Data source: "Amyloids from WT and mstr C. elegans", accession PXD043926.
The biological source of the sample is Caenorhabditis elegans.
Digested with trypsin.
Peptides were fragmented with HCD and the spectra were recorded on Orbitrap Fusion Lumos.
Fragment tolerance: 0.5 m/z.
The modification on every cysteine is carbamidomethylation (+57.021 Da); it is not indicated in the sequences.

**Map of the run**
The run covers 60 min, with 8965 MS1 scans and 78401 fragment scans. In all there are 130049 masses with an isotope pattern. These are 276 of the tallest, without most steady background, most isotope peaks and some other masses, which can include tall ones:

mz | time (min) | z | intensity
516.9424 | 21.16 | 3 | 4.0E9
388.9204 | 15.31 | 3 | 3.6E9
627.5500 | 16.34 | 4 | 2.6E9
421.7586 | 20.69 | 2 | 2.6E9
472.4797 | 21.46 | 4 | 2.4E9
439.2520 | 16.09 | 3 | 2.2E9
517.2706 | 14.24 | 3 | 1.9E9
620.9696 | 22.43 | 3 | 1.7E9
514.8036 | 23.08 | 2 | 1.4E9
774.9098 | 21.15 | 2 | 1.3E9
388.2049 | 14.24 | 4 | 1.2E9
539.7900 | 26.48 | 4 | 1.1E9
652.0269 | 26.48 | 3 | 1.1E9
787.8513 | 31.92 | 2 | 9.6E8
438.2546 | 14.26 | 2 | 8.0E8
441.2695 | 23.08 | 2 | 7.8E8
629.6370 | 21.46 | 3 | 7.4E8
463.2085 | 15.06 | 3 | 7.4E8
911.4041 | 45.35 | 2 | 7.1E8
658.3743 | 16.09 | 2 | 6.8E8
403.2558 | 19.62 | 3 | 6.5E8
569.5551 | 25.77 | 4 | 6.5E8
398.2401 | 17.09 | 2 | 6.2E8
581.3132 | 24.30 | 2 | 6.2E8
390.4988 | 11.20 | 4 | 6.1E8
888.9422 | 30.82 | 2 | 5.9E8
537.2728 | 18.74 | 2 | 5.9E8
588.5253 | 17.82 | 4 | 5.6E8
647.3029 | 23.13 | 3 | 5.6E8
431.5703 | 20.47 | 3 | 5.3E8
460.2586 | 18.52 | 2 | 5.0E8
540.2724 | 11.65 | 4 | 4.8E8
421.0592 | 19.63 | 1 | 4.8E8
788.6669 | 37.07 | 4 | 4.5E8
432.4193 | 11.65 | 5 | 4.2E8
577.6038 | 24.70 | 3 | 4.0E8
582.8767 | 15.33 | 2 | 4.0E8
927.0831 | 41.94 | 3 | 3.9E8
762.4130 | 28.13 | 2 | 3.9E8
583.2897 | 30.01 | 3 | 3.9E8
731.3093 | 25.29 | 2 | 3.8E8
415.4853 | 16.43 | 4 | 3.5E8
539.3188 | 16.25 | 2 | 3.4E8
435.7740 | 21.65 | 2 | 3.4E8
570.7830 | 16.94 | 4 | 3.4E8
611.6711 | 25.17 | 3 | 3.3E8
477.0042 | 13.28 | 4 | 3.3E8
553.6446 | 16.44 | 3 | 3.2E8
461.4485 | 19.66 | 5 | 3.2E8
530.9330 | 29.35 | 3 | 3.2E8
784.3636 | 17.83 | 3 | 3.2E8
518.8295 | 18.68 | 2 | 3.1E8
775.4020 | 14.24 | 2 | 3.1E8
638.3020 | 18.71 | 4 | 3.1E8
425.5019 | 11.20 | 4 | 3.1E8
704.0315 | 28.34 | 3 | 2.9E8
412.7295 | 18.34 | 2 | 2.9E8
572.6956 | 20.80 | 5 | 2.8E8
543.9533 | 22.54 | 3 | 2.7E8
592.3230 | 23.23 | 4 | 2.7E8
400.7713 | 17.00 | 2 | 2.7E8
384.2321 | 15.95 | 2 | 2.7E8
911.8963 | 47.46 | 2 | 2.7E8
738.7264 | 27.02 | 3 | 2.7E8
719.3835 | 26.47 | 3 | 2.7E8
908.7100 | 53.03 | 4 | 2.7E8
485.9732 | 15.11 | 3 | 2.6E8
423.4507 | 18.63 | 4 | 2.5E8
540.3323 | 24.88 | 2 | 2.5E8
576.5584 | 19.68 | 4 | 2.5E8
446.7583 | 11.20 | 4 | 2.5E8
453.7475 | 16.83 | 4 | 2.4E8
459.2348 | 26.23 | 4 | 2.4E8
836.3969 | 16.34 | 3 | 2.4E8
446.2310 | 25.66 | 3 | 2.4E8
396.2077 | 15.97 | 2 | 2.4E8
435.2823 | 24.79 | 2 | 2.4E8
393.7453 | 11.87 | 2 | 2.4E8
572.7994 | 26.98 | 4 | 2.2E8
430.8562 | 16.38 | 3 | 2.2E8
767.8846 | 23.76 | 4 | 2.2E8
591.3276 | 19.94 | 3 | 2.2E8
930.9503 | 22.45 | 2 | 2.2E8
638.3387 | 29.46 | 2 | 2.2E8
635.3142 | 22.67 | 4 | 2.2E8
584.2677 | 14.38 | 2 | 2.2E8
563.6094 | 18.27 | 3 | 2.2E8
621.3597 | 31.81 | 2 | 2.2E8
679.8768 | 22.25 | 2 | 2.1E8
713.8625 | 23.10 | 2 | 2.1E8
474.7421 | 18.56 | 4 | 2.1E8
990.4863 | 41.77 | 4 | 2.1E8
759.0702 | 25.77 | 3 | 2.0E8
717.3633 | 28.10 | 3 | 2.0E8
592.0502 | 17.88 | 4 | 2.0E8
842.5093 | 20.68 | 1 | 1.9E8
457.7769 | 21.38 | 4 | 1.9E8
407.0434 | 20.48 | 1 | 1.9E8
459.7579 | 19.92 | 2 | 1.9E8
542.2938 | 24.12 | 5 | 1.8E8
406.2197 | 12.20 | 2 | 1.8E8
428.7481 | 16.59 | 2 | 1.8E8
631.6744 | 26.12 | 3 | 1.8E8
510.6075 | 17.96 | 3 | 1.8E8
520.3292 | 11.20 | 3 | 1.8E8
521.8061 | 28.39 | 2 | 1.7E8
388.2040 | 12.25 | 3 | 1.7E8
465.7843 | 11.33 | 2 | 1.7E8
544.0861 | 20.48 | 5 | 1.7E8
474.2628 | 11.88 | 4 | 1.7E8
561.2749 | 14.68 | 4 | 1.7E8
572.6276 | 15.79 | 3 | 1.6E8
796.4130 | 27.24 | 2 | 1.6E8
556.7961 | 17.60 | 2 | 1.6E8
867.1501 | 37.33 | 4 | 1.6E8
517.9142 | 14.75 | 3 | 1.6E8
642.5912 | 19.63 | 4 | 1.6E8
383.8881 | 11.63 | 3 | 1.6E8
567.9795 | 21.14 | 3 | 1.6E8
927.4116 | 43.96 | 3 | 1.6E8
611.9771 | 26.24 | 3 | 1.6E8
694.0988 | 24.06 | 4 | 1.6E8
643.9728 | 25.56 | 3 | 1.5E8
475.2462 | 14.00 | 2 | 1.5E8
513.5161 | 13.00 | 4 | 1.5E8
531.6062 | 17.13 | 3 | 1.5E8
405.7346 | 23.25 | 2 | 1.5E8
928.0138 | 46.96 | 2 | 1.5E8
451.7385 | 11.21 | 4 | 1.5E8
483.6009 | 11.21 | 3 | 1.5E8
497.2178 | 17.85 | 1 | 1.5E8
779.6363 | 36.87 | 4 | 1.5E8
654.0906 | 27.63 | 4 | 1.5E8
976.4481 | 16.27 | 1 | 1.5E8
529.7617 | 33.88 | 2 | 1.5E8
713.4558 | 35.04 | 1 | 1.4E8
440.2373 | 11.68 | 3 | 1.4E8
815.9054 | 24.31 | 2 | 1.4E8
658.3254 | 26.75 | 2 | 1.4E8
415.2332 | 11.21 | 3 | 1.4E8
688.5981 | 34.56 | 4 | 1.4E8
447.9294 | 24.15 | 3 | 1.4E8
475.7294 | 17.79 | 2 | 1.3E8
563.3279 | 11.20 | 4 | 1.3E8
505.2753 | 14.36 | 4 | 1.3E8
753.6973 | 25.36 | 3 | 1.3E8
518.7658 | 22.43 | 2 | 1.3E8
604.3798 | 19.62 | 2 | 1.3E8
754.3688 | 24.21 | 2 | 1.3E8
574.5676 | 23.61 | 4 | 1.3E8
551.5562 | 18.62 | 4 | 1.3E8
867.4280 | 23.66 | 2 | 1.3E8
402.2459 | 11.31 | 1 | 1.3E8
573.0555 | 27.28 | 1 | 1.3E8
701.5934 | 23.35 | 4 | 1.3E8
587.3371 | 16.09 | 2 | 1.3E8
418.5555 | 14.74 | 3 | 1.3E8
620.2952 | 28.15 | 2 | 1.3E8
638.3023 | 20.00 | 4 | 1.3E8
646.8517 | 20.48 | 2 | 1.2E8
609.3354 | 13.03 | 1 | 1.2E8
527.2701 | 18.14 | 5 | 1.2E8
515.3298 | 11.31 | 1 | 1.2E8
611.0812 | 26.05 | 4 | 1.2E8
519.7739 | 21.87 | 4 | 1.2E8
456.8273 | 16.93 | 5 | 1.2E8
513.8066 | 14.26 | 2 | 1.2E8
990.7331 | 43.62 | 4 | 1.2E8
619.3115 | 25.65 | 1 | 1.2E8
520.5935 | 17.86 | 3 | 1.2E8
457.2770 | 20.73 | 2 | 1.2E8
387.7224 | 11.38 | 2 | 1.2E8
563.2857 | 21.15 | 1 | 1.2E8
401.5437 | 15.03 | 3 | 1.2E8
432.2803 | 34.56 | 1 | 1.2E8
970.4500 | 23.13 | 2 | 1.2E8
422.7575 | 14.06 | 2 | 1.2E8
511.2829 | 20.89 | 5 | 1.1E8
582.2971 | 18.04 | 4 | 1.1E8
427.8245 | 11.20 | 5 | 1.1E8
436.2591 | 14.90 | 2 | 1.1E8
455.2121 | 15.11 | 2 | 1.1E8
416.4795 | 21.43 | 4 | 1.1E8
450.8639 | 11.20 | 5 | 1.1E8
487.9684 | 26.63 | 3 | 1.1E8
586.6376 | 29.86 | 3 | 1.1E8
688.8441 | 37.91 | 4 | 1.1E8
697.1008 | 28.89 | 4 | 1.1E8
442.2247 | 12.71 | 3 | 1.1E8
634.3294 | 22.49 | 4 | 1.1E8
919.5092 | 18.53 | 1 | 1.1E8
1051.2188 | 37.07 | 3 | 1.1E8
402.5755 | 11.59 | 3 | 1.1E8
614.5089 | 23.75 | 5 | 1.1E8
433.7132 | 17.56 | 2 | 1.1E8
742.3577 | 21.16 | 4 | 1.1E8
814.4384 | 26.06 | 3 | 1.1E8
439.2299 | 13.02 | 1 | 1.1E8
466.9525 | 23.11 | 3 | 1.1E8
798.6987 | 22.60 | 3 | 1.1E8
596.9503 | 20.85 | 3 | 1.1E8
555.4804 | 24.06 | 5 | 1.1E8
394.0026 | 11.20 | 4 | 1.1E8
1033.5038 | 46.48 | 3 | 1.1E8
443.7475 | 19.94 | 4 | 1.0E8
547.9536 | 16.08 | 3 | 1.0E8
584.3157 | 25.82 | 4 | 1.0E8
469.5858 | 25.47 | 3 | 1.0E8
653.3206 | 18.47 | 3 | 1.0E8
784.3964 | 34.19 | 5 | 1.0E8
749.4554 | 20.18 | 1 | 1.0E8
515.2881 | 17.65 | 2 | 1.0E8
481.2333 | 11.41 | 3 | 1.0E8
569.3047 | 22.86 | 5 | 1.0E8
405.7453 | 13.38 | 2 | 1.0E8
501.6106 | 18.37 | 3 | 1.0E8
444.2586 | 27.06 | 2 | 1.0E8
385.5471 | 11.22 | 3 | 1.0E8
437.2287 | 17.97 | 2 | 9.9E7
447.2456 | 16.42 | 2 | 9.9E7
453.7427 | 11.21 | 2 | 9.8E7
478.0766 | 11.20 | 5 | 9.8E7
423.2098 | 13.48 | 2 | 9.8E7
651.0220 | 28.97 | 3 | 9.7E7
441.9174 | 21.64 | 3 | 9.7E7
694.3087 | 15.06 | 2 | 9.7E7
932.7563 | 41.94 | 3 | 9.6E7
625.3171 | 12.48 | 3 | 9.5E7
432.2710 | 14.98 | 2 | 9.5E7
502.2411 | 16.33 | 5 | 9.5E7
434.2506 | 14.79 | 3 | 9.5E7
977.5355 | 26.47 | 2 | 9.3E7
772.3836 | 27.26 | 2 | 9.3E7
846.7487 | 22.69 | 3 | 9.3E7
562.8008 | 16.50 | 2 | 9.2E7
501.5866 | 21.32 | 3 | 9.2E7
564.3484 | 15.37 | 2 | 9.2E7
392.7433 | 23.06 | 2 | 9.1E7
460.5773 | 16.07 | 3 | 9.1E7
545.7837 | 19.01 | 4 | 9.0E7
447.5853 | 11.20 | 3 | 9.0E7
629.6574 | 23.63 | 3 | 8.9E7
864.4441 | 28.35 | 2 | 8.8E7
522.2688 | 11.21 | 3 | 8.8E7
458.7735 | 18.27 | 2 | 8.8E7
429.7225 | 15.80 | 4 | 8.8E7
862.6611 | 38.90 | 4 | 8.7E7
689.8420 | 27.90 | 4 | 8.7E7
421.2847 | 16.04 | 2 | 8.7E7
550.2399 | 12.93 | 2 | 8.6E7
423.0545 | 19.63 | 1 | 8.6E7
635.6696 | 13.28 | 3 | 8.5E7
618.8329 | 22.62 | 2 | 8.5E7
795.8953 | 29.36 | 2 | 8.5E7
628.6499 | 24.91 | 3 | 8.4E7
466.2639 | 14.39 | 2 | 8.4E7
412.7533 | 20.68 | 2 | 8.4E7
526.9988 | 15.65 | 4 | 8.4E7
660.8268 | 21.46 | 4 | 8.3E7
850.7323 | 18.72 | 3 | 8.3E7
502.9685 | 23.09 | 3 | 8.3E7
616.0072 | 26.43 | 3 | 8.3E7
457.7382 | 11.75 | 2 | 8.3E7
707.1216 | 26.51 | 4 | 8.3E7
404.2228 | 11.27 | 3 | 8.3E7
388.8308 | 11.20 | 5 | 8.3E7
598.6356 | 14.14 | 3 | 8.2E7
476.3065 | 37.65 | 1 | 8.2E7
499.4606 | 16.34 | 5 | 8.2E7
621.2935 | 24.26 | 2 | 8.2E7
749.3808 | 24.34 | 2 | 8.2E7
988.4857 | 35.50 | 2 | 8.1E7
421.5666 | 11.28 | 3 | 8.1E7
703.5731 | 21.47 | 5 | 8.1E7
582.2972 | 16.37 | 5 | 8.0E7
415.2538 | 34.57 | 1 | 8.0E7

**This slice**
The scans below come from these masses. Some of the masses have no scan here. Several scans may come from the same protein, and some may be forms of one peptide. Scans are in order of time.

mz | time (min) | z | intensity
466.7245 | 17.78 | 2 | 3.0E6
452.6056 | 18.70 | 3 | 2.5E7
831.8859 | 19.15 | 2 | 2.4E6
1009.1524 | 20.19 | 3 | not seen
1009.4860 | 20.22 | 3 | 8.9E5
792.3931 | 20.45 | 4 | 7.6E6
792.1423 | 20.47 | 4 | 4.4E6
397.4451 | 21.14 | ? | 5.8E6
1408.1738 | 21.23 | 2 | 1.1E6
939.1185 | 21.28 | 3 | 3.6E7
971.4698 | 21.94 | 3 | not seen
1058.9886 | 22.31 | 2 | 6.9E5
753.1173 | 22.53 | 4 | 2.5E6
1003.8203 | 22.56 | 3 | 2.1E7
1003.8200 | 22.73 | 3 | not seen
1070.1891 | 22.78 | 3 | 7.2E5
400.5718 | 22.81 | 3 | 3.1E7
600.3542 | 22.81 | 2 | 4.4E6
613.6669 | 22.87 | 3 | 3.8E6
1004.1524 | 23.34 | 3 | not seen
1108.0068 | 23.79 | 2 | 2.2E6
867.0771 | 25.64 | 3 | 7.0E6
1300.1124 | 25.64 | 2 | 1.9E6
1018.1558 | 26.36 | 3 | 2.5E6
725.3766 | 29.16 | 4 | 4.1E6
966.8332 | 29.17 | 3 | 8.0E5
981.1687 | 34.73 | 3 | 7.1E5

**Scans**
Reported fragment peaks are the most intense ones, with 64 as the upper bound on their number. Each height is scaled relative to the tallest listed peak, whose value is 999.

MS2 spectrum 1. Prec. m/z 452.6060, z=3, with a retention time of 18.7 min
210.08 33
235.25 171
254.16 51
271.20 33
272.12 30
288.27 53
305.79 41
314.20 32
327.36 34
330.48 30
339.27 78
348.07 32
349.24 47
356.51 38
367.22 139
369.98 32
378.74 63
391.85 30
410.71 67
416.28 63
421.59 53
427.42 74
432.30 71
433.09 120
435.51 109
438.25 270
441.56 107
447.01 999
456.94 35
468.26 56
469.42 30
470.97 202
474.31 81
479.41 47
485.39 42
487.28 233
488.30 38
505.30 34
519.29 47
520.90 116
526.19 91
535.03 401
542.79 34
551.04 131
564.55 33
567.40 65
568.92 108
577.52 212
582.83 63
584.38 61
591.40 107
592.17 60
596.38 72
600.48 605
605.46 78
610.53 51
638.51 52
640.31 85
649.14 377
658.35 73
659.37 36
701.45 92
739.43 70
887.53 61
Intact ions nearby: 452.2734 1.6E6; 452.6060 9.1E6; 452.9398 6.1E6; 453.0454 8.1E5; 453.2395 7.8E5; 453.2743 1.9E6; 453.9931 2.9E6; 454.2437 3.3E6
Identified fragments: y2 at 288.27, y3 at 416.28, y4 at 487.28, y6 at 701.45, y7 at 887.53, y9 2+ at 551.04, b4 2+ at 235.25, b6 2+ at 378.74, b8 2+ at 470.97, b9 2+ at 535.03, b7 2+ or y7-H2O 2+ at 435.51, b10 2+ or y10-H2O 2+ at 591.40, y5 or y10 2+ at 600.48, p-H2O 3+ at 447.01, y4 isotope at 488.30
Proposed peptide: RVGRWTLAQLR
Confidence: very strong, 99%

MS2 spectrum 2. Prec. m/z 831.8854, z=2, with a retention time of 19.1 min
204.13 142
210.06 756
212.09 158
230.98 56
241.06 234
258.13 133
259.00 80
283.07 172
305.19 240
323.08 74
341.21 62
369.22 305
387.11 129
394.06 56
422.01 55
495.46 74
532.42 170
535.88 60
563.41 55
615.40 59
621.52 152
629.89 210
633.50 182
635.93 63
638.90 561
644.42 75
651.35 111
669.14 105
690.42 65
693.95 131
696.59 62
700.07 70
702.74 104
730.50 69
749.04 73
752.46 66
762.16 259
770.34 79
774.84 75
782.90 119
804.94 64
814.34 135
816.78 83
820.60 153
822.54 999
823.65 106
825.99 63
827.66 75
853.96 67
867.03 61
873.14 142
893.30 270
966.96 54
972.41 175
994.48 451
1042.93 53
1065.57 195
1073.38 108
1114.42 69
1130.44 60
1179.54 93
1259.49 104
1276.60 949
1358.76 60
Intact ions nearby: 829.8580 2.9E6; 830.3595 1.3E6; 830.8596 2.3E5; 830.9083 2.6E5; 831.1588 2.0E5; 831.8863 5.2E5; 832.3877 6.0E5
Identified fragments: y2 at 204.13, y3 at 305.19, y5 at 532.42, y6 at 633.50, y8 at 893.30, y9 at 994.48, y10 at 1065.57, y11 at 1179.54, y12 at 1276.60, y12 2+ at 638.90, b3 at 387.11, b7 at 770.34, b11 at 1259.49, b12 at 1358.76, b13 2+ at 730.50, y6-H2O at 615.40, y12-H2O 2+ at 629.89, y13-H2O 2+ at 693.95, b2-H2O at 241.06, b3-H2O at 369.22, b6-H2O at 651.35, b7-H2O at 752.46, b10-NH3 at 1114.42, a2 at 230.98, p-H2O 2+ at 822.54
Proposed peptide: EEQPNATMETKVTGQ
Confidence: very strong, 99%

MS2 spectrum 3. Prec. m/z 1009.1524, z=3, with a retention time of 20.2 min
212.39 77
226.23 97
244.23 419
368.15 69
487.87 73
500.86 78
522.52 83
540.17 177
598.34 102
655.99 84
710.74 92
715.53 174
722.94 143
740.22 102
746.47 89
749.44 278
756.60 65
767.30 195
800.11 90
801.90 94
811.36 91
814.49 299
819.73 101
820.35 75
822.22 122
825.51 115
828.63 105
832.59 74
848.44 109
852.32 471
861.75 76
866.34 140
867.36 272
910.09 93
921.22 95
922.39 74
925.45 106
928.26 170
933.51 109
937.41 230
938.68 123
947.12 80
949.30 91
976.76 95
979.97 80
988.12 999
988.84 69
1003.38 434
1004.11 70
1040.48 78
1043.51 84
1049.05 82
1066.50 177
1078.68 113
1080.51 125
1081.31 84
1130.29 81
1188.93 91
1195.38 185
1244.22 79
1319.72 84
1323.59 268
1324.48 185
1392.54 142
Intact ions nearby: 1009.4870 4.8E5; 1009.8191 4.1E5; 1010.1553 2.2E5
Identified fragments: y2 at 244.23, y8 at 814.49, y10 at 1043.51, y10 2+ at 522.52, y12 at 1319.72, y14 2+ at 746.47, y16 2+ at 852.32, y20 2+ at 1080.51, y21 2+ at 1130.29, b5 at 540.17, b7 at 767.30, b8 at 866.34, b9 at 937.41, b10 at 1066.50, b11 at 1195.38, b12 at 1323.59, y9-NH3 at 925.45, b8-H2O at 848.44, p-H2O 3+ at 1003.38, b12 isotope at 1324.48
Proposed peptide: PPTEDQVVAEEQPNATM[Oxidation]ETKVTGQGQPK
Confidence: very strong, 99%

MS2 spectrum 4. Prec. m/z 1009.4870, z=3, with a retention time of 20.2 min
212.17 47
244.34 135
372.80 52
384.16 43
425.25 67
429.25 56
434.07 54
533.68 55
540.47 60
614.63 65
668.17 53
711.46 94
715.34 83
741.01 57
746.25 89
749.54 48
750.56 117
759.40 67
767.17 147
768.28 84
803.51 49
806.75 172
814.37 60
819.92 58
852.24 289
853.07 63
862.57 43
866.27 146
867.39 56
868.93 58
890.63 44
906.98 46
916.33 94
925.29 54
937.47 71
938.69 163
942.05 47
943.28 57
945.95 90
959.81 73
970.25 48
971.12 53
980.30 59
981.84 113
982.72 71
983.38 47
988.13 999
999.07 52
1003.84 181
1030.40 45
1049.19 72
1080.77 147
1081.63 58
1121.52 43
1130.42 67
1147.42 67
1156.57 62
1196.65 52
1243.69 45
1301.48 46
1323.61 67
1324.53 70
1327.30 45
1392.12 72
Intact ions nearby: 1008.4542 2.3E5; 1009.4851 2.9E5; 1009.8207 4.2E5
Identified fragments: y2 at 244.34, y4 at 429.25, y7 at 715.34, y8 at 814.37, y14 2+ at 746.25, y16 2+ at 852.24, y17 2+ at 916.33, y20 2+ at 1080.77, y23 2+ at 1243.69, b4 at 425.25, b6 at 668.17, b7 at 767.17, b8 at 866.27, b9 at 937.47, b12 at 1323.61, y26-H2O 3+ at 938.69, b7 isotope at 768.28, b8 isotope at 867.39
Proposed peptide: PPTEDQVVAEEQPNATM[Oxidation]ETKVTGQGQPK as its M+1 isotope
Confidence: strong, 95%

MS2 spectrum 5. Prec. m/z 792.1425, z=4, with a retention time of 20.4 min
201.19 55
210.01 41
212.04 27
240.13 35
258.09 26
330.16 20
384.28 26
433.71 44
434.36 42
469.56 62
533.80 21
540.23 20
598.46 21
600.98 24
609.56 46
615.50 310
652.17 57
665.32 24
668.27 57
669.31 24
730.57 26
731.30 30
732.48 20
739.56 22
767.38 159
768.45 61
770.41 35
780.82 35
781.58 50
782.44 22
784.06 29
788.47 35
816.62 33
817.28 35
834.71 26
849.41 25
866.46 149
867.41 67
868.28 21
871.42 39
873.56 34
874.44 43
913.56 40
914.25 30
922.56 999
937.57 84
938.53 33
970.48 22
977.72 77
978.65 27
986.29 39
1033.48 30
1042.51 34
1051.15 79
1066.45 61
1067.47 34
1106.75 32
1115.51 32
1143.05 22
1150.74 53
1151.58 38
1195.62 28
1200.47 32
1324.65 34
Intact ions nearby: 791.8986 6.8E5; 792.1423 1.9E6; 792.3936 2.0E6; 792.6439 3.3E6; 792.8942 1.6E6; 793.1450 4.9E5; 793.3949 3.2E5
Relative to scan 3, this peptide measures about 140.11 Da heavier. Recurring here: scan 3's b5, b7, b8, b9, b10 and b11. Shifted by that mass, divided by the ion's charge: that scan's y14 2+ to 816.62 (y15 2+ here), y20 2+ to 1150.74 (y21 2+ here).
Identified fragments: y7 at 770.41, y8 at 871.42, y9 at 970.48, y15 2+ at 816.62, y16 2+ at 873.56, y21 2+ at 1150.74, b5 at 540.23, b6 at 668.27, b7 at 767.38, b8 at 866.46, b9 at 937.57, b10 at 1066.45, b11 at 1195.62, b8-NH3 at 849.41, b6 isotope at 669.31, b7 isotope at 768.45, b8 isotope at 867.41, b9 isotope at 938.53, b10 isotope at 1067.47
Proposed peptide: PPTEDQVVAEEQPNATMETKVTGQGQPKR
Confidence: very strong, 99%

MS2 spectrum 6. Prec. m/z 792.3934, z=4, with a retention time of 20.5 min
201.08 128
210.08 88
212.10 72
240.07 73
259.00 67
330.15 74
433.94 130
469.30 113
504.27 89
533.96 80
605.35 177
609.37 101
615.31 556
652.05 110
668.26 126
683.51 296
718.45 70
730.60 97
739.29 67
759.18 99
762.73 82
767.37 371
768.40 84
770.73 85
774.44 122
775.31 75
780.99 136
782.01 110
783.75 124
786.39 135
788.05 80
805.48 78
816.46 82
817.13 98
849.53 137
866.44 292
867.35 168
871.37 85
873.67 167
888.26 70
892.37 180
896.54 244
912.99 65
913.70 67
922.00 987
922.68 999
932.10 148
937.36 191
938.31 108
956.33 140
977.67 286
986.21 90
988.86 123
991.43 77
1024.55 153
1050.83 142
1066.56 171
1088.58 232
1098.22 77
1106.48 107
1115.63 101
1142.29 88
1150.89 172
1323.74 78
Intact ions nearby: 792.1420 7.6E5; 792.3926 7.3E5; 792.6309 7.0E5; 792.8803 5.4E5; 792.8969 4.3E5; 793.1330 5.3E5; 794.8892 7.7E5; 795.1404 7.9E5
Identified fragments: y8 at 871.37, y13 2+ at 730.60, y14 2+ at 780.99, y15 2+ at 816.46, y16 2+ at 873.67, y17 2+ at 922.00, y17 3+ at 615.31, y18 2+ at 986.21, y19 2+ at 1050.83, y21 2+ at 1150.89, y27 3+ at 991.43, b6 at 668.26, b7 at 767.37, b8 at 866.44, b9 at 937.36, b10 at 1066.56, b12 at 1323.74, y17-H2O 2+ at 912.99, a7 at 739.29, p-H2O 4+ at 788.05, b7 isotope at 768.40, b8 isotope at 867.35, b9 isotope at 938.31
Proposed peptide: PPTEDQVVAEEQPNATMETKVTGQGQPKR as its M+1 isotope
Confidence: very strong, 98%

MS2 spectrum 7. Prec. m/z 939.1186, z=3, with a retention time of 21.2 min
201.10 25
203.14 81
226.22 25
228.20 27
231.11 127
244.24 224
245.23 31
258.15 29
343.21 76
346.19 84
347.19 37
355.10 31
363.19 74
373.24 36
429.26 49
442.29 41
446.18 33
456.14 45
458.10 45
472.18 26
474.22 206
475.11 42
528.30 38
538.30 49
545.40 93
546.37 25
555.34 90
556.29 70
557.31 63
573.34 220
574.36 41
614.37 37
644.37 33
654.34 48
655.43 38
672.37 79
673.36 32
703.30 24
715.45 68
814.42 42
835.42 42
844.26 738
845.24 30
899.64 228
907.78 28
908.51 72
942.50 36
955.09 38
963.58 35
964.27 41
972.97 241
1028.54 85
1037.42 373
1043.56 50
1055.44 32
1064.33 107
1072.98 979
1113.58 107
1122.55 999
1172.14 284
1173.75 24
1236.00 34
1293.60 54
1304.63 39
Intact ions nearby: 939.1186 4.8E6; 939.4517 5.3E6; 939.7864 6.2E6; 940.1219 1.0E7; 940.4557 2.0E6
Compared with scan 3, this peptide measures about 210.10 Da lighter. Shared peaks include that scan's y2, y8 and y10.
Identified fragments: y2 at 244.24, y4 at 429.26, y6 at 614.37, y8 at 814.42, y9 at 942.50, y10 at 1043.56, y16 2+ at 844.26, y18 2+ at 972.97, y19 2+ at 1037.42, y20 2+ at 1072.98, y21 2+ at 1122.55, b2 at 231.11, b3 at 346.19, b4 at 474.22, b5 at 573.34, b6 at 672.37, y2-H2O at 226.22, b4-H2O at 456.14, b5-H2O at 555.34, b6-H2O at 654.34, a2 at 203.14, a5 at 545.40, a6 at 644.37, b4 isotope at 475.11, b5 isotope at 574.36, b6 isotope at 673.36
Proposed peptide: TEDQVVAEEQPNATMETKVTGQGQPK
Confidence: very strong, 99%

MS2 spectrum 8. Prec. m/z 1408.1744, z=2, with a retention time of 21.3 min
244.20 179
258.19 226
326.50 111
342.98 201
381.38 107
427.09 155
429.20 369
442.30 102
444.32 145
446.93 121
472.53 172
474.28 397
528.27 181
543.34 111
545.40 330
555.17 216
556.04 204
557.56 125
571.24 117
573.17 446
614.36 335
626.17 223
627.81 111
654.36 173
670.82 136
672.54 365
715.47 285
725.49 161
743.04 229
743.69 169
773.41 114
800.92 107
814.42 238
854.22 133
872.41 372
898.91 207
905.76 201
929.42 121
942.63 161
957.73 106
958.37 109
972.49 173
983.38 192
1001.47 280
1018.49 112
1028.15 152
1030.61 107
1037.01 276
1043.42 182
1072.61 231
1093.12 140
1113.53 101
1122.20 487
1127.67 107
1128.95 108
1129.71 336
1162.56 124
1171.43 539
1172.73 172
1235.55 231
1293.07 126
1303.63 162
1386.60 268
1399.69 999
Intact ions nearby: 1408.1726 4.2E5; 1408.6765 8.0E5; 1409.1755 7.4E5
The same neutral mass as scan 7, at another charge and at about the same time. Recurring here: that scan's y6, y8, y9, y10, y18 2+, y19 2+, y20 2+ and y21 2+.
Identified fragments: y2 at 244.20, y4 at 429.20, y5 at 557.56, y6 at 614.36, y7 at 715.47, y8 at 814.42, y9 at 942.63, y10 at 1043.42, y11 at 1172.73, y12 at 1303.63, y18 2+ at 972.49, y19 2+ at 1037.01, y20 2+ at 1072.61, y21 2+ at 1122.20, y22 2+ at 1171.43, y23 2+ at 1235.55, y24 2+ at 1293.07, b4 at 474.28, b5 at 573.17, b6 at 672.54, b8 at 872.41, b9 at 1001.47, b10 at 1129.71, b5-H2O at 555.17, b6-H2O at 654.36, b7-H2O at 725.49, b9-H2O at 983.38
Proposed peptide: TEDQVVAEEQPNATMETKVTGQGQPK
Confidence: very strong, 99%

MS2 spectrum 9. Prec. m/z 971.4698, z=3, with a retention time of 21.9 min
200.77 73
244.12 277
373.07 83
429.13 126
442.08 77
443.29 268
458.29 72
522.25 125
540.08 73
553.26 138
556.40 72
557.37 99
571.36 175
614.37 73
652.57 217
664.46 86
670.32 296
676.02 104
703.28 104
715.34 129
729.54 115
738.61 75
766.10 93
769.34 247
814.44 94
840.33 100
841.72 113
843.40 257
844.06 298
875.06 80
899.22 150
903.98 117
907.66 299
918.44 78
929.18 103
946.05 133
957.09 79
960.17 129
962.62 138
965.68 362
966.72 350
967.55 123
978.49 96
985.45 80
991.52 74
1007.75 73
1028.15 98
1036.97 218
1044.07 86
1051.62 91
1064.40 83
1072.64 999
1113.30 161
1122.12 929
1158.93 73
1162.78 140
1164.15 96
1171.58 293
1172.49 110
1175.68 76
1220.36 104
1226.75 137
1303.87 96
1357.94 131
Relative to scan 8, the neutral mass is about 97.05 Da heavier. Shared peaks include that scan's y6, y7, y8, y12, y19 2+, y20 2+, y21 2+ and y22 2+. Moved by the same mass: scan 8's b4 to 571.36 (b5 here), b5 to 670.32 (b6 here), b6 to 769.34 (b7 here).
Identified fragments: y2 at 244.12, y4 at 429.13, y5 at 557.37, y6 at 614.37, y7 at 715.34, y8 at 814.44, y12 at 1303.87, y12 2+ at 652.57, y13 2+ at 703.28, y14 2+ at 738.61, y16 2+ at 844.06, y19 2+ at 1036.97, y20 2+ at 1072.64, y21 2+ at 1122.12, y22 2+ at 1171.58, y25 2+ at 1357.94, b4 at 443.29, b5 at 571.36, b6 at 670.32, b7 at 769.34, b8 at 840.33, y14-H2O 2+ at 729.54, y19-H2O 2+ at 1028.15, y21-H2O 2+ at 1113.30, y22-H2O 2+ at 1162.78, b5-H2O at 553.26, b11 or y23-H2O 2+ at 1226.75, p-H2O 3+ at 965.68
Proposed peptide: PTEDQVVAEEQPNATMETKVTGQGQPK
Confidence: very strong, 99%

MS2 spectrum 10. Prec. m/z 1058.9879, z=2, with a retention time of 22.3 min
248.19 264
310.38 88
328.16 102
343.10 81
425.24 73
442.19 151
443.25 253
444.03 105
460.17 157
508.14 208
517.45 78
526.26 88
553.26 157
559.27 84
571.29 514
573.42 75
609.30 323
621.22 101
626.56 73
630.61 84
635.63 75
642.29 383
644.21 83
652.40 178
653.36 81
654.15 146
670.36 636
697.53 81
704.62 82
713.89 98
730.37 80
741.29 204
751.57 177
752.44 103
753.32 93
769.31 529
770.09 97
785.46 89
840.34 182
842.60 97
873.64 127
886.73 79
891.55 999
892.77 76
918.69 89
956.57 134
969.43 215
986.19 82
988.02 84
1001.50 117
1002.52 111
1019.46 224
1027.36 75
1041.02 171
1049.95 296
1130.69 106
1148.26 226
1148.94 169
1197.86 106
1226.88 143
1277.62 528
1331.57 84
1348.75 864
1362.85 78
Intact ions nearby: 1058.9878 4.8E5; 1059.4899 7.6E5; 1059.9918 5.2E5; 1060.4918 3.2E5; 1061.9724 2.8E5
Against scan 9, this peptide measures about 795.43 Da lighter. The peaks in common include that scan's b4, b5, b6, b7 and b8. Moved by the same mass: scan 9's y12 to 508.14 (y4 here).
Identified fragments: y2 at 248.19, y4 at 508.14, y5 at 609.30, y8 at 891.55, y9 at 1019.46, y11 at 1277.62, y12 at 1348.75, b3 at 328.16, b4 at 443.25, b5 at 571.29, b6 at 670.36, b7 at 769.31, b8 at 840.34, b9 at 969.43, y12-NH3 at 1331.57, y16-H2O 2+ at 886.73, b4-H2O at 425.24, b5-H2O at 553.26, b6-H2O at 652.40, b7-H2O at 751.57, a6 at 642.29, a7 at 741.29, y9-H2O or y18-H2O 2+ at 1001.50, p-H2O 2+ at 1049.95
Proposed peptide: PTEDQVVAEEQPNATMETK
Confidence: very strong, 99%

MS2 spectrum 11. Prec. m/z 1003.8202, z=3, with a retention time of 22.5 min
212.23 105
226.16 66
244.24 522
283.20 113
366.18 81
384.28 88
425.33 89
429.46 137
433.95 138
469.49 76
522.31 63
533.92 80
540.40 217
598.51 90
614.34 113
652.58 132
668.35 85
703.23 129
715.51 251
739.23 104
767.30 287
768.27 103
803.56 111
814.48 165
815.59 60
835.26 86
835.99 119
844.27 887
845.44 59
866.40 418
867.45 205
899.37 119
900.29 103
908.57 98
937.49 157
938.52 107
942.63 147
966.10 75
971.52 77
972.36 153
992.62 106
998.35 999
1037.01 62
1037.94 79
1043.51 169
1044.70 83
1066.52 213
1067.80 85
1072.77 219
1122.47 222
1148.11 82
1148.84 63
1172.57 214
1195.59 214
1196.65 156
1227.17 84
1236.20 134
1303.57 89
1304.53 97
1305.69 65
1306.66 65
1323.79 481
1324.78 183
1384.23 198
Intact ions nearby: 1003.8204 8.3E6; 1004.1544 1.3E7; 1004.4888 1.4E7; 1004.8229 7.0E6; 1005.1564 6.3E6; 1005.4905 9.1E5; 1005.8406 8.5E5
Against scan 3, the neutral mass is about 16.00 Da lighter. Shared peaks include that scan's b8, b9, b10, b11, b12, y2, y8 and y10. Moved by the same mass, divided by the ion's charge: that scan's y12 to 1303.57, y16 2+ to 844.27, y20 2+ to 1072.77, y21 2+ to 1122.47.
Identified fragments: y2 at 244.24, y4 at 429.46, y6 at 614.34, y7 at 715.51, y8 at 814.48, y9 at 942.63, y10 at 1043.51, y11 at 1172.57, y12 at 1303.57, y12 2+ at 652.58, y16 2+ at 844.27, y18 2+ at 972.36, y19 2+ at 1037.01, y20 2+ at 1072.77, y21 2+ at 1122.47, y27 3+ at 971.52, b4 at 425.33, b6 at 668.35, b7 at 767.30, b8 at 866.40, b9 at 937.49, b9 2+ at 469.49, b10 at 1066.52, b10 2+ at 533.92, b11 at 1195.59, b12 at 1323.79, b15 2+ at 803.56, b21 2+ at 1148.11, y2-H2O at 226.16, b12-NH3 at 1306.66, b5 or y5-NH3 at 540.40, b7 isotope at 768.27, y8 isotope at 815.59, b8 isotope at 867.45, b9 isotope at 938.52, y10 isotope at 1044.70, b11 isotope at 1196.65, b12 isotope at 1324.78
Proposed peptide: PPTEDQVVAEEQPNATMETKVTGQGQPK
Confidence: very strong, 99%

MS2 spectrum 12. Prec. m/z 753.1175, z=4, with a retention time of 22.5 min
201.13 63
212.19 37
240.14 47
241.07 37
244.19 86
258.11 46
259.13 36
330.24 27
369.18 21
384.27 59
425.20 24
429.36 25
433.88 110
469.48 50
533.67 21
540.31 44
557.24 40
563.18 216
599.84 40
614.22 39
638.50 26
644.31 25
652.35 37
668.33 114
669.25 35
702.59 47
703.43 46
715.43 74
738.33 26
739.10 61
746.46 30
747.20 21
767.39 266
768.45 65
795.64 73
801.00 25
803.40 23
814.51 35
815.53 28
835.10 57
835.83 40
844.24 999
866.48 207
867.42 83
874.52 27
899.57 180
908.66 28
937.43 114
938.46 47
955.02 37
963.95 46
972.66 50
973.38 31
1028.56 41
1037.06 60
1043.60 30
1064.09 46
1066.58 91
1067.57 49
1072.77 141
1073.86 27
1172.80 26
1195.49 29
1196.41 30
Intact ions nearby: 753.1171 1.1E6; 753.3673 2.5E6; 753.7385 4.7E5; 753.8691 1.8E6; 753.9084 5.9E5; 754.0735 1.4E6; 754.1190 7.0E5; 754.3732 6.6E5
The same neutral mass as scan 11, in a different charge state and at about the same time. Recurring here: that scan's y8, y10, y11, y12 2+, y16 2+, y18 2+, y19 2+ and y20 2+.
Identified fragments: y2 at 244.19, y4 at 429.36, y7 at 715.43, y8 at 814.51, y10 at 1043.60, y11 at 1172.80, y12 2+ at 652.35, y16 2+ at 844.24, y16 3+ at 563.18, y18 2+ at 972.66, y19 2+ at 1037.06, y20 2+ at 1072.77, b4 at 425.20, b6 at 668.33, b7 at 767.39, b8 at 866.48, b8 2+ at 433.88, b9 at 937.43, b10 at 1066.58, b11 at 1195.49, b15 2+ at 803.40, b6 isotope at 669.25, b7 isotope at 768.45, b8 isotope at 867.42, b9 isotope at 938.46, b10 isotope at 1067.57
Proposed peptide: PPTEDQVVAEEQPNATMETKVTGQGQPK
Confidence: very strong, 99%

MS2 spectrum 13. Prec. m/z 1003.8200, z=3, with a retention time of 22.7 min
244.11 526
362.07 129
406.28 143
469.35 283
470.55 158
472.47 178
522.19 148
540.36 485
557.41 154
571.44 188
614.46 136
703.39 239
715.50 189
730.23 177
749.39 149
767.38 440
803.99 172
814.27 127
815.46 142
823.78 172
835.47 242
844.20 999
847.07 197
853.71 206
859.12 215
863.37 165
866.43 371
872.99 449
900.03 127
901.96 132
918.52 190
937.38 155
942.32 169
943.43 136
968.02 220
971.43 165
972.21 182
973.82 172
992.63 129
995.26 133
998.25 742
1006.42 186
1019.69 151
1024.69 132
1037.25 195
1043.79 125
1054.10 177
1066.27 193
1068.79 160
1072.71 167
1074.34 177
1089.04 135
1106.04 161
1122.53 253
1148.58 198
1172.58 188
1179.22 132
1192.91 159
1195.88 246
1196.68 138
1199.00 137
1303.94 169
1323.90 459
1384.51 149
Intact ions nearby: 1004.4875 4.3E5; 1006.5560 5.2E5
The same precursor as scan 11 and at about the same time. Recurring here: scan 11's y6, y8, y10, y11, y16 2+, y19 2+, y20 2+ and y21 2+.
Identified fragments: y2 at 244.11, y5 at 557.41, y6 at 614.46, y8 at 814.27, y10 at 1043.79, y11 at 1172.58, y16 2+ at 844.20, y19 2+ at 1037.25, y20 2+ at 1072.71, y21 2+ at 1122.53, b5 at 540.36, b7 at 767.38, b8 at 866.43, b9 at 937.38, b12 at 1323.90, b22 2+ at 1199.00, b7-H2O at 749.39, b5-H2O or y10 2+ at 522.19, y7 or y20 3+ at 715.50, p-H2O 3+ at 998.25
Proposed peptide: PPTEDQVVAEEQPNATMETKVTGQGQPK
Confidence: very strong, 99%

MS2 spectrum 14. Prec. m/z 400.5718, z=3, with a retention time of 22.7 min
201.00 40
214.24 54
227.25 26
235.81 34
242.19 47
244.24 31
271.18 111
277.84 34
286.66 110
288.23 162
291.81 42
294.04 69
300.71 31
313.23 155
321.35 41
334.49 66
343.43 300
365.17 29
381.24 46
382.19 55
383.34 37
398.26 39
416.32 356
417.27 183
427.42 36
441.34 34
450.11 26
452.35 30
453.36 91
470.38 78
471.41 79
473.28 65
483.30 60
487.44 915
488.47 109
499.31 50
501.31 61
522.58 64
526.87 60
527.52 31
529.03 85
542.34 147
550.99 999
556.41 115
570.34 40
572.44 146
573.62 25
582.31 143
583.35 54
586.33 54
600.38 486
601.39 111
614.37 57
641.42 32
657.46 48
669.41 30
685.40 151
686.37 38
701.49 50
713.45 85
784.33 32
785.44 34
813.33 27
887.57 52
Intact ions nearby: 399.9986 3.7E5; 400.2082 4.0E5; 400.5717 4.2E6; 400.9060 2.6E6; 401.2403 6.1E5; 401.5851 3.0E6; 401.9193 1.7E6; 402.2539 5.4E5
Compared with scan 1, the neutral mass is about 156.10 Da lighter. The peaks in common include that scan's y2, y3, y4, y6, y7 and y9 2+.
Identified fragments: y2 at 288.23, y3 at 416.32, y4 at 487.44, y6 at 701.49, y7 at 887.57, y9 2+ at 550.99, b3 at 313.23, b4 at 499.31, b6 at 713.45, y2-NH3 at 271.18, y3-H2O at 398.26, b5-H2O at 582.31, y5 or b5 at 600.38, y4 isotope at 488.47, b5-H2O isotope at 583.35
Proposed peptide: VGRWTLAQLR
Confidence: very strong, 99%

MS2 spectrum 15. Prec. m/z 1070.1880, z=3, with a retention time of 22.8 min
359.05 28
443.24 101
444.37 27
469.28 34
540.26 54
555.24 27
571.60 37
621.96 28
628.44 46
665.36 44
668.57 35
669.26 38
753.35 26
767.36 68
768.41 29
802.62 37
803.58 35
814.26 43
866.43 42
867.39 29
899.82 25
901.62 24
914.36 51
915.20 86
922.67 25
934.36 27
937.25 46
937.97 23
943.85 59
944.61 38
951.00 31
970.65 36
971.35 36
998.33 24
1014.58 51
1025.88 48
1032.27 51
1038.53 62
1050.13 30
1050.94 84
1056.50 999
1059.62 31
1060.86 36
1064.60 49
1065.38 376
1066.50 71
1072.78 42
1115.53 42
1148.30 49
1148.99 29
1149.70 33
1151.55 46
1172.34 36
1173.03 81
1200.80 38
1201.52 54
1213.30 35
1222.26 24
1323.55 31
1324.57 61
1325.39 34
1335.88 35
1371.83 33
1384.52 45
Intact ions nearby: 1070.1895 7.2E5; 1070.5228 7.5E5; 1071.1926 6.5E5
Against scan 5, this peptide measures about 43.00 Da heavier. Shared peaks include that scan's b5, b7 and b8.
Identified fragments: y3 at 443.24, y5 at 628.44, y12 at 1371.83, b5 at 540.26, b7 at 767.36, b8 at 866.43, b12 at 1323.55, y3 isotope at 444.37, b7 isotope at 768.41, b8 isotope at 867.39
Proposed peptide: PPTEDQVVAEEQPNATMETKVTGQGQPK[Carbamyl]R
Confidence: moderate, 80%
Other possibilities: PPTEDQVVAEEQPNATMETK[Carbamyl]VTGQGQPKR [very weak, 10%]

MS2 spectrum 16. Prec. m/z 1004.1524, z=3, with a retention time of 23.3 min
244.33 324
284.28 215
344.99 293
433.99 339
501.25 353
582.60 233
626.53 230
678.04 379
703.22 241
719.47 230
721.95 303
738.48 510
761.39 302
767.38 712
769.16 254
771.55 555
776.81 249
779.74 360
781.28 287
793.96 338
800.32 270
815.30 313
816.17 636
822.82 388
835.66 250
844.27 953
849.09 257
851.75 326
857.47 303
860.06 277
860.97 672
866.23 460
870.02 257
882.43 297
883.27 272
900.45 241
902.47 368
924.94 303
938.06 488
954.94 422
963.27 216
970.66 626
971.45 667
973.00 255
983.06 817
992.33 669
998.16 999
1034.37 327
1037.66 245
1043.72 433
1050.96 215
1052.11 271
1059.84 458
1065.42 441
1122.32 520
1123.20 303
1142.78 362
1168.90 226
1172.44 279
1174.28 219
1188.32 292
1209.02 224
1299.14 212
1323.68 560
Identified fragments: no ion series assigned
Proposed peptide: no reliable match

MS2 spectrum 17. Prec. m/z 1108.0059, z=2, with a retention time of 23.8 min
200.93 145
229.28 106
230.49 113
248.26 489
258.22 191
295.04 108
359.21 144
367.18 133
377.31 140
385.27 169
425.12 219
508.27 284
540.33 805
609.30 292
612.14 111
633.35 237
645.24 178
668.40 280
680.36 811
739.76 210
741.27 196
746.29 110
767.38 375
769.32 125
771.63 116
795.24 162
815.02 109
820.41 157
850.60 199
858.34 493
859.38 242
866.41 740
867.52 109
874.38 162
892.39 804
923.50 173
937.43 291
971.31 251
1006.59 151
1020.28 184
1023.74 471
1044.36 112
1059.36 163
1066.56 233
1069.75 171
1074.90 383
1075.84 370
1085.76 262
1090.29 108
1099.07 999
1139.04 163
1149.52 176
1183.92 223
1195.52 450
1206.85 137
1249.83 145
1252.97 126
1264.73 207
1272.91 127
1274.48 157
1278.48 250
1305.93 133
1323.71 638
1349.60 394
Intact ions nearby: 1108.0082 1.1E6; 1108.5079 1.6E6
Compared with scan 10, the neutral mass is about 98.04 Da heavier. The peaks in common include scan 10's y2, y4 and y5.
Identified fragments: y2 at 248.26, y3 at 377.31, y4 at 508.27, y5 at 609.30, y6 at 680.36, y7 at 795.24, y8 at 892.39, y10 at 1149.52, y11 at 1278.48, y12 at 1349.60, b4 at 425.12, b5 at 540.33, b6 at 668.40, b7 at 767.38, b8 at 866.41, b9 at 937.43, b10 at 1066.56, b11 at 1195.52, b12 at 1323.71, y3-H2O at 359.21, y8-H2O at 874.38, p-H2O 2+ at 1099.07, b8 isotope at 867.52
Proposed peptide: PPTEDQVVAEEQPN[Deamidated]ATMETK
Confidence: very strong, 98%

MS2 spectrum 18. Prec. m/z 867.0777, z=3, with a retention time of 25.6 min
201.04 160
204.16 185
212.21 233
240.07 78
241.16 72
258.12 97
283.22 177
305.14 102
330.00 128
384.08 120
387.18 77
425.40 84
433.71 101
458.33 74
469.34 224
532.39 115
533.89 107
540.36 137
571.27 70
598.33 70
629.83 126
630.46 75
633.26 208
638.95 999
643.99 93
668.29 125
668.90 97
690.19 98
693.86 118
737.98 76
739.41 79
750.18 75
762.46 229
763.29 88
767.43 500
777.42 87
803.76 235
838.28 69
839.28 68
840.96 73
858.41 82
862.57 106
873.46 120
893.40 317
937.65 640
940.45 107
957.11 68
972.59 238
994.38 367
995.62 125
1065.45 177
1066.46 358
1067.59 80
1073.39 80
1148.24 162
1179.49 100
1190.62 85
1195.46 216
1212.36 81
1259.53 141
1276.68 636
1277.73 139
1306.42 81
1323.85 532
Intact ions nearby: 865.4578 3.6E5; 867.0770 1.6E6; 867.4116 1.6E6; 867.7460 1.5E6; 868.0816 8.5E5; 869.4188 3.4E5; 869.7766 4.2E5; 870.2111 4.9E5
Relative to scan 13, this peptide measures about 410.23 Da lighter. The peaks in common include that scan's b5, b9 and b12. Moved by the same mass, divided by the ion's charge: scan 13's y6 to 204.16 (y2 here), y10 to 633.26 (y6 here), y11 to 762.46 (y7 here), y16 2+ to 638.95 (y12 2+ here).
Identified fragments: y2 at 204.16, y3 at 305.14, y5 at 532.39, y6 at 633.26, y7 at 762.46, y8 at 893.40, y9 at 994.38, y10 at 1065.45, y11 at 1179.49, y12 at 1276.68, y12 2+ at 638.95, b4 at 425.40, b5 at 540.36, b6 at 668.29, b9 at 937.65, b10 at 1066.46, b11 at 1195.46, b11 2+ at 598.33, b12 at 1323.85, b15 2+ at 803.76, b21 2+ at 1148.24, y4-NH3 at 387.18, a7 at 739.41, b7 or y14 2+ at 767.43, y7 isotope at 763.29, b10 isotope at 1067.59, y12 isotope at 1277.73
Proposed peptide: PPTEDQVVAEEQPNATMETKVTGQ
Confidence: very strong, 99%

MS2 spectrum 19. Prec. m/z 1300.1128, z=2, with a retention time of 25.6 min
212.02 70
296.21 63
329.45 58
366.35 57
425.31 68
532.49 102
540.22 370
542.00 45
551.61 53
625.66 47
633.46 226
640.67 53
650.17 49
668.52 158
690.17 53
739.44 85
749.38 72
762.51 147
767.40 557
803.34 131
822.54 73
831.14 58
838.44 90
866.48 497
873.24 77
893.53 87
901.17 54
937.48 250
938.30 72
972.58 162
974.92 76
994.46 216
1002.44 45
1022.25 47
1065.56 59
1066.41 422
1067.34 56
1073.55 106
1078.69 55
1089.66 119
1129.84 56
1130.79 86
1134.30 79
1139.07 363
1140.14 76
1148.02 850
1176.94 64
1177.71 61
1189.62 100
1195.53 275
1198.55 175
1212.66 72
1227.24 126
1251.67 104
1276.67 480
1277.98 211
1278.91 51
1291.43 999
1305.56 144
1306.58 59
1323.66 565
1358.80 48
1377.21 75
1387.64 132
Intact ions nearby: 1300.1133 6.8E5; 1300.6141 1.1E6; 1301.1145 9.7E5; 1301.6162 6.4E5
Same neutral mass as scan 18, in a different charge state and at about the same time. Shared peaks include scan 18's b21 2+, y5, y6, y7, y8, y9, y10 and y12.
Identified fragments: y5 at 532.49, y6 at 633.46, y7 at 762.51, y8 at 893.53, y9 at 994.46, y10 at 1065.56, y12 at 1276.67, y23 2+ at 1251.67, b3 at 296.21, b4 at 425.31, b5 at 540.22, b6 at 668.52, b7 at 767.40, b8 at 866.48, b9 at 937.48, b10 at 1066.41, b11 at 1195.53, b12 at 1323.66, b21 2+ at 1148.02, b22 2+ at 1198.55, b23 2+ at 1227.24, y13-NH3 at 1387.64, b6-H2O at 650.17, b7-H2O at 749.38, b12-H2O at 1305.56, a7 at 739.44, a8 at 838.44, p-H2O 2+ at 1291.43, b9 isotope at 938.30, b10 isotope at 1067.34
Proposed peptide: PPTEDQVVAEEQPNATMETKVTGQ
Confidence: very strong, 99%

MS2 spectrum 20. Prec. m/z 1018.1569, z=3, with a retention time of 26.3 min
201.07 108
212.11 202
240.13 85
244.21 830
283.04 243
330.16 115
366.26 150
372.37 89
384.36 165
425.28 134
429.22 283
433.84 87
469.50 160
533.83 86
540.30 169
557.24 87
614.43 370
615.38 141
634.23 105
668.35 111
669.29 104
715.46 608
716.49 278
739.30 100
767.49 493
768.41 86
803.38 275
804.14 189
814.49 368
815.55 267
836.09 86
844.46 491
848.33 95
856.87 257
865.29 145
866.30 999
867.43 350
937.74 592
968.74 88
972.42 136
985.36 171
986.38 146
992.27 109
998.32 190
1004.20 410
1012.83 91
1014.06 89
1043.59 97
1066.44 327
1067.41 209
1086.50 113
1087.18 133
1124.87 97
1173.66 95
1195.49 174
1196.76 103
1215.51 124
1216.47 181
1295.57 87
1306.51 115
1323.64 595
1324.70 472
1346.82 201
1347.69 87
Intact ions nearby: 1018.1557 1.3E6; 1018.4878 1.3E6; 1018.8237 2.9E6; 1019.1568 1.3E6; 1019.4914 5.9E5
Against scan 12, the neutral mass is about 43.01 Da heavier. Recurring here: that scan's b9, b10, b11, b15 2+, y2, y4, y7 and y8. Moved by the same mass: scan 12's y10 to 1086.50, y11 to 1215.51.
Identified fragments: y2 at 244.21, y3 at 372.37, y4 at 429.22, y5 at 557.24, y6 at 614.43, y7 at 715.46, y8 at 814.49, y10 at 1086.50, y11 at 1215.51, y12 at 1346.82, b4 at 425.28, b5 at 540.30, b6 at 668.35, b7 at 767.49, b8 at 866.30, b9 at 937.74, b10 at 1066.44, b11 at 1195.49, b12 at 1323.64, b15 2+ at 803.38, y6 isotope at 615.38, y7 isotope at 716.49, b7 isotope at 768.41, b8 isotope at 867.43, b10 isotope at 1067.41, b12 isotope at 1324.70, y12 isotope at 1347.69
Proposed peptide: PPTEDQVVAEEQPNATMETK[Carbamyl]VTGQGQPK
Confidence: strong, 90%

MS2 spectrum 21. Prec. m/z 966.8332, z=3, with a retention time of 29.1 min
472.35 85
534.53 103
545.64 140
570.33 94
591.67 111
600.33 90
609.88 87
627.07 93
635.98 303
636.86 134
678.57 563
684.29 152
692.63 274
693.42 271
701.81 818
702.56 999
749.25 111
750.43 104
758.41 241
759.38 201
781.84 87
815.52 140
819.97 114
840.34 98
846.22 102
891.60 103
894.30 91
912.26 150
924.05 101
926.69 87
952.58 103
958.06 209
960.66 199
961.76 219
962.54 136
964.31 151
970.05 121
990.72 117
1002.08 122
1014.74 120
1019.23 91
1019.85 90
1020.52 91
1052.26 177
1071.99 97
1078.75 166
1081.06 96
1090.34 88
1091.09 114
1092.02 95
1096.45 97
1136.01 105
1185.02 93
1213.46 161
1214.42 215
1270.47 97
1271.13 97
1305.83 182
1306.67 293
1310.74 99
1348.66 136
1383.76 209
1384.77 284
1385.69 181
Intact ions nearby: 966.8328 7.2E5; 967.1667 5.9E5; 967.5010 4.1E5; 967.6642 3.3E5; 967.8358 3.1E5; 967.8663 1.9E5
Identified fragments: y12 at 1305.83, y13 2+ at 701.81, y22 2+ at 1214.42, b4 at 472.35, b5 at 600.33, b11 2+ at 635.98, b12 at 1383.76, b12 2+ at 692.63, y14 2+ or y7-H2O at 758.41
Proposed peptide: WTLAQLRQTDGIIPSQAGWNKGDSQK
Confidence: strong, 90%

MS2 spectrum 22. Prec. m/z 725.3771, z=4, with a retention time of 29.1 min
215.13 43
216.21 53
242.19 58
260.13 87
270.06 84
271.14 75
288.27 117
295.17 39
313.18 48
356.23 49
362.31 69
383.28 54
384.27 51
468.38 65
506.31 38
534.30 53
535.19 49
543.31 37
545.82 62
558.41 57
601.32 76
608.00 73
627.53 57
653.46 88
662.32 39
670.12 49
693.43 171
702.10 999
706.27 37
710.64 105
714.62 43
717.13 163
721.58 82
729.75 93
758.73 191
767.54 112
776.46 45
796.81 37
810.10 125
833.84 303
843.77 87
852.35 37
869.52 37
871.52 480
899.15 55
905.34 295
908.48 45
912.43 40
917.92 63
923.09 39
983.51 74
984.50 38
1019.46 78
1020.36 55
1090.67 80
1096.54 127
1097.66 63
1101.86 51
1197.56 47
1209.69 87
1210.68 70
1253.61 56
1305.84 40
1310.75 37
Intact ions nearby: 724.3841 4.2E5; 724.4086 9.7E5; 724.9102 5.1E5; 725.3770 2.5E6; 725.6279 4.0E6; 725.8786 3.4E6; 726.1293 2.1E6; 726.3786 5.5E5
Identified fragments: y3 at 362.31, y5 at 534.30, y6 at 662.32, y7 at 776.46, y9 at 1019.46, y10 at 1090.67, y10 2+ at 545.82, y12 at 1305.84, y12 2+ at 653.46, y13 2+ at 702.10, y14 2+ at 758.73, y16 2+ at 843.77, y20 3+ at 729.75, y21 3+ at 767.54, y22 3+ at 810.10, y23 3+ at 833.84, y24 3+ at 871.52, b2 at 288.27, b7 at 869.52, b16 2+ at 905.34, b2-H2O at 270.06, b3-H2O at 383.28, a2 at 260.13, y9 isotope at 1020.36
Proposed peptide: WTLAQLRQTDGIIPSQAGWNKGDSQK
Confidence: very strong, 99%

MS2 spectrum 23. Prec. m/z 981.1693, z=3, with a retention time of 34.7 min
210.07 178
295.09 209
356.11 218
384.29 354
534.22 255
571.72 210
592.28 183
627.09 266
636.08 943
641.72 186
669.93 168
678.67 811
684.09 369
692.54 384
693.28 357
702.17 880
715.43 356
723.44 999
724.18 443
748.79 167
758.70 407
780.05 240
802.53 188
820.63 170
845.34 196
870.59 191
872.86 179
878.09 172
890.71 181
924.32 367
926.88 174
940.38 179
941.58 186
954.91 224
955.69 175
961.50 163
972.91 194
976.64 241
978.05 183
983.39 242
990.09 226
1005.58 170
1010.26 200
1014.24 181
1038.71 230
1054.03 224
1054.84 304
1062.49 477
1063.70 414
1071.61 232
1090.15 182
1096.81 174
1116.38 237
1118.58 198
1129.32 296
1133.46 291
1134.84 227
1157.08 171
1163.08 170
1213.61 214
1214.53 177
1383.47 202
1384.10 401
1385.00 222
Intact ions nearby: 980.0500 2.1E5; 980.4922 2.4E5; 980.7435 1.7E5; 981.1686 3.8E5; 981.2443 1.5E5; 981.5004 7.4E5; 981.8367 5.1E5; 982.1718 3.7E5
Identified fragments: y5 at 534.22, y8 at 1005.58, y9 at 1062.49, y10 at 1133.46, y13 2+ at 723.44, y14 2+ at 780.05, y18 2+ at 972.91, b10 at 1213.61, b11 2+ at 636.08, b12 2+ at 692.54, b13 2+ at 748.79, b17 2+ at 940.38, b10 isotope at 1214.53
Proposed peptide: WTLAQLRQTDGIIPSQAGWNK[Carbamyl]GDSQK
Confidence: very weak, 25%
Other possibilities: WTLAQLRQTDGIIPSQAGWNKGDSQK[Carbamyl] [very weak, 15%]

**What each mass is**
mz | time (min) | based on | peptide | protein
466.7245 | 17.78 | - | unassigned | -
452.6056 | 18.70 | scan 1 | RVGRWTLAQLR | unc-87
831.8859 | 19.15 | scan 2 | EEQPNATMETKVTGQ | unc-87
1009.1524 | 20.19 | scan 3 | PPTEDQVVAEEQPNATM[Oxidation]ETKVTGQGQPK | a variant or close relative of unc-87
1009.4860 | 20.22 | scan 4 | PPTEDQVVAEEQPNATM[Oxidation]ETKVTGQGQPK as its M+1 isotope | a variant or close relative of unc-87
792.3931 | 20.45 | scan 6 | PPTEDQVVAEEQPNATMETKVTGQGQPKR as its M+1 isotope | a variant or close relative of unc-87
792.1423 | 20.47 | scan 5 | PPTEDQVVAEEQPNATMETKVTGQGQPKR | a variant or close relative of unc-87
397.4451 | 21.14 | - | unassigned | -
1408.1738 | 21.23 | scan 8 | TEDQVVAEEQPNATMETKVTGQGQPK | a variant or close relative of unc-87
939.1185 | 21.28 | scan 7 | TEDQVVAEEQPNATMETKVTGQGQPK | a variant or close relative of unc-87
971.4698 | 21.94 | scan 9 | PTEDQVVAEEQPNATMETKVTGQGQPK | a variant or close relative of unc-87
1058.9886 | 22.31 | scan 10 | PTEDQVVAEEQPNATMETK | a variant or close relative of unc-87
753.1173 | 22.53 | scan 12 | PPTEDQVVAEEQPNATMETKVTGQGQPK | a variant or close relative of unc-87
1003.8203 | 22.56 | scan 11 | PPTEDQVVAEEQPNATMETKVTGQGQPK | a variant or close relative of unc-87
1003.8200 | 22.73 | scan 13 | PPTEDQVVAEEQPNATMETKVTGQGQPK | a variant or close relative of unc-87
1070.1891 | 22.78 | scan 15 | PPTEDQVVAEEQPNATMETKVTGQGQPK[Carbamyl]R (site uncertain) | a variant or close relative of unc-87
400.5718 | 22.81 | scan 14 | VGRWTLAQLR | unc-87
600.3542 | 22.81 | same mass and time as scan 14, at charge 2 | VGRWTLAQLR | unc-87
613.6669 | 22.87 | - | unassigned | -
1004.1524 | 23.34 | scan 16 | unassigned | -
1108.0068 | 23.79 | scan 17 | PPTEDQVVAEEQPN[Deamidated]ATMETK | a variant or close relative of unc-87
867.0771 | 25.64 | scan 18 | PPTEDQVVAEEQPNATMETKVTGQ | a variant or close relative of unc-87
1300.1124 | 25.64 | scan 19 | PPTEDQVVAEEQPNATMETKVTGQ | a variant or close relative of unc-87
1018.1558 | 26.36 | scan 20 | PPTEDQVVAEEQPNATMETK[Carbamyl]VTGQGQPK | a variant or close relative of unc-87
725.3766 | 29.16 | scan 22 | WTLAQLRQTDGIIPSQAGWNKGDSQK | unc-87
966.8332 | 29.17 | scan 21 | WTLAQLRQTDGIIPSQAGWNKGDSQK | unc-87
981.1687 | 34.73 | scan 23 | WTLAQLRQTDGIIPSQAGWNK[Carbamyl]GDSQK (only a guess) | unc-87, if the peptide is right

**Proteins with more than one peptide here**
- Scans 1, 2, 3, 4, 5, 6, 7, 8, 9, 10, 11, 12, 13, 14, 15, 17, 18, 19, 20, 21 and 22: 11 peptides of Protein unc-87 (unc-87, P37806) or of its close relatives. Scan 23 may belong here too.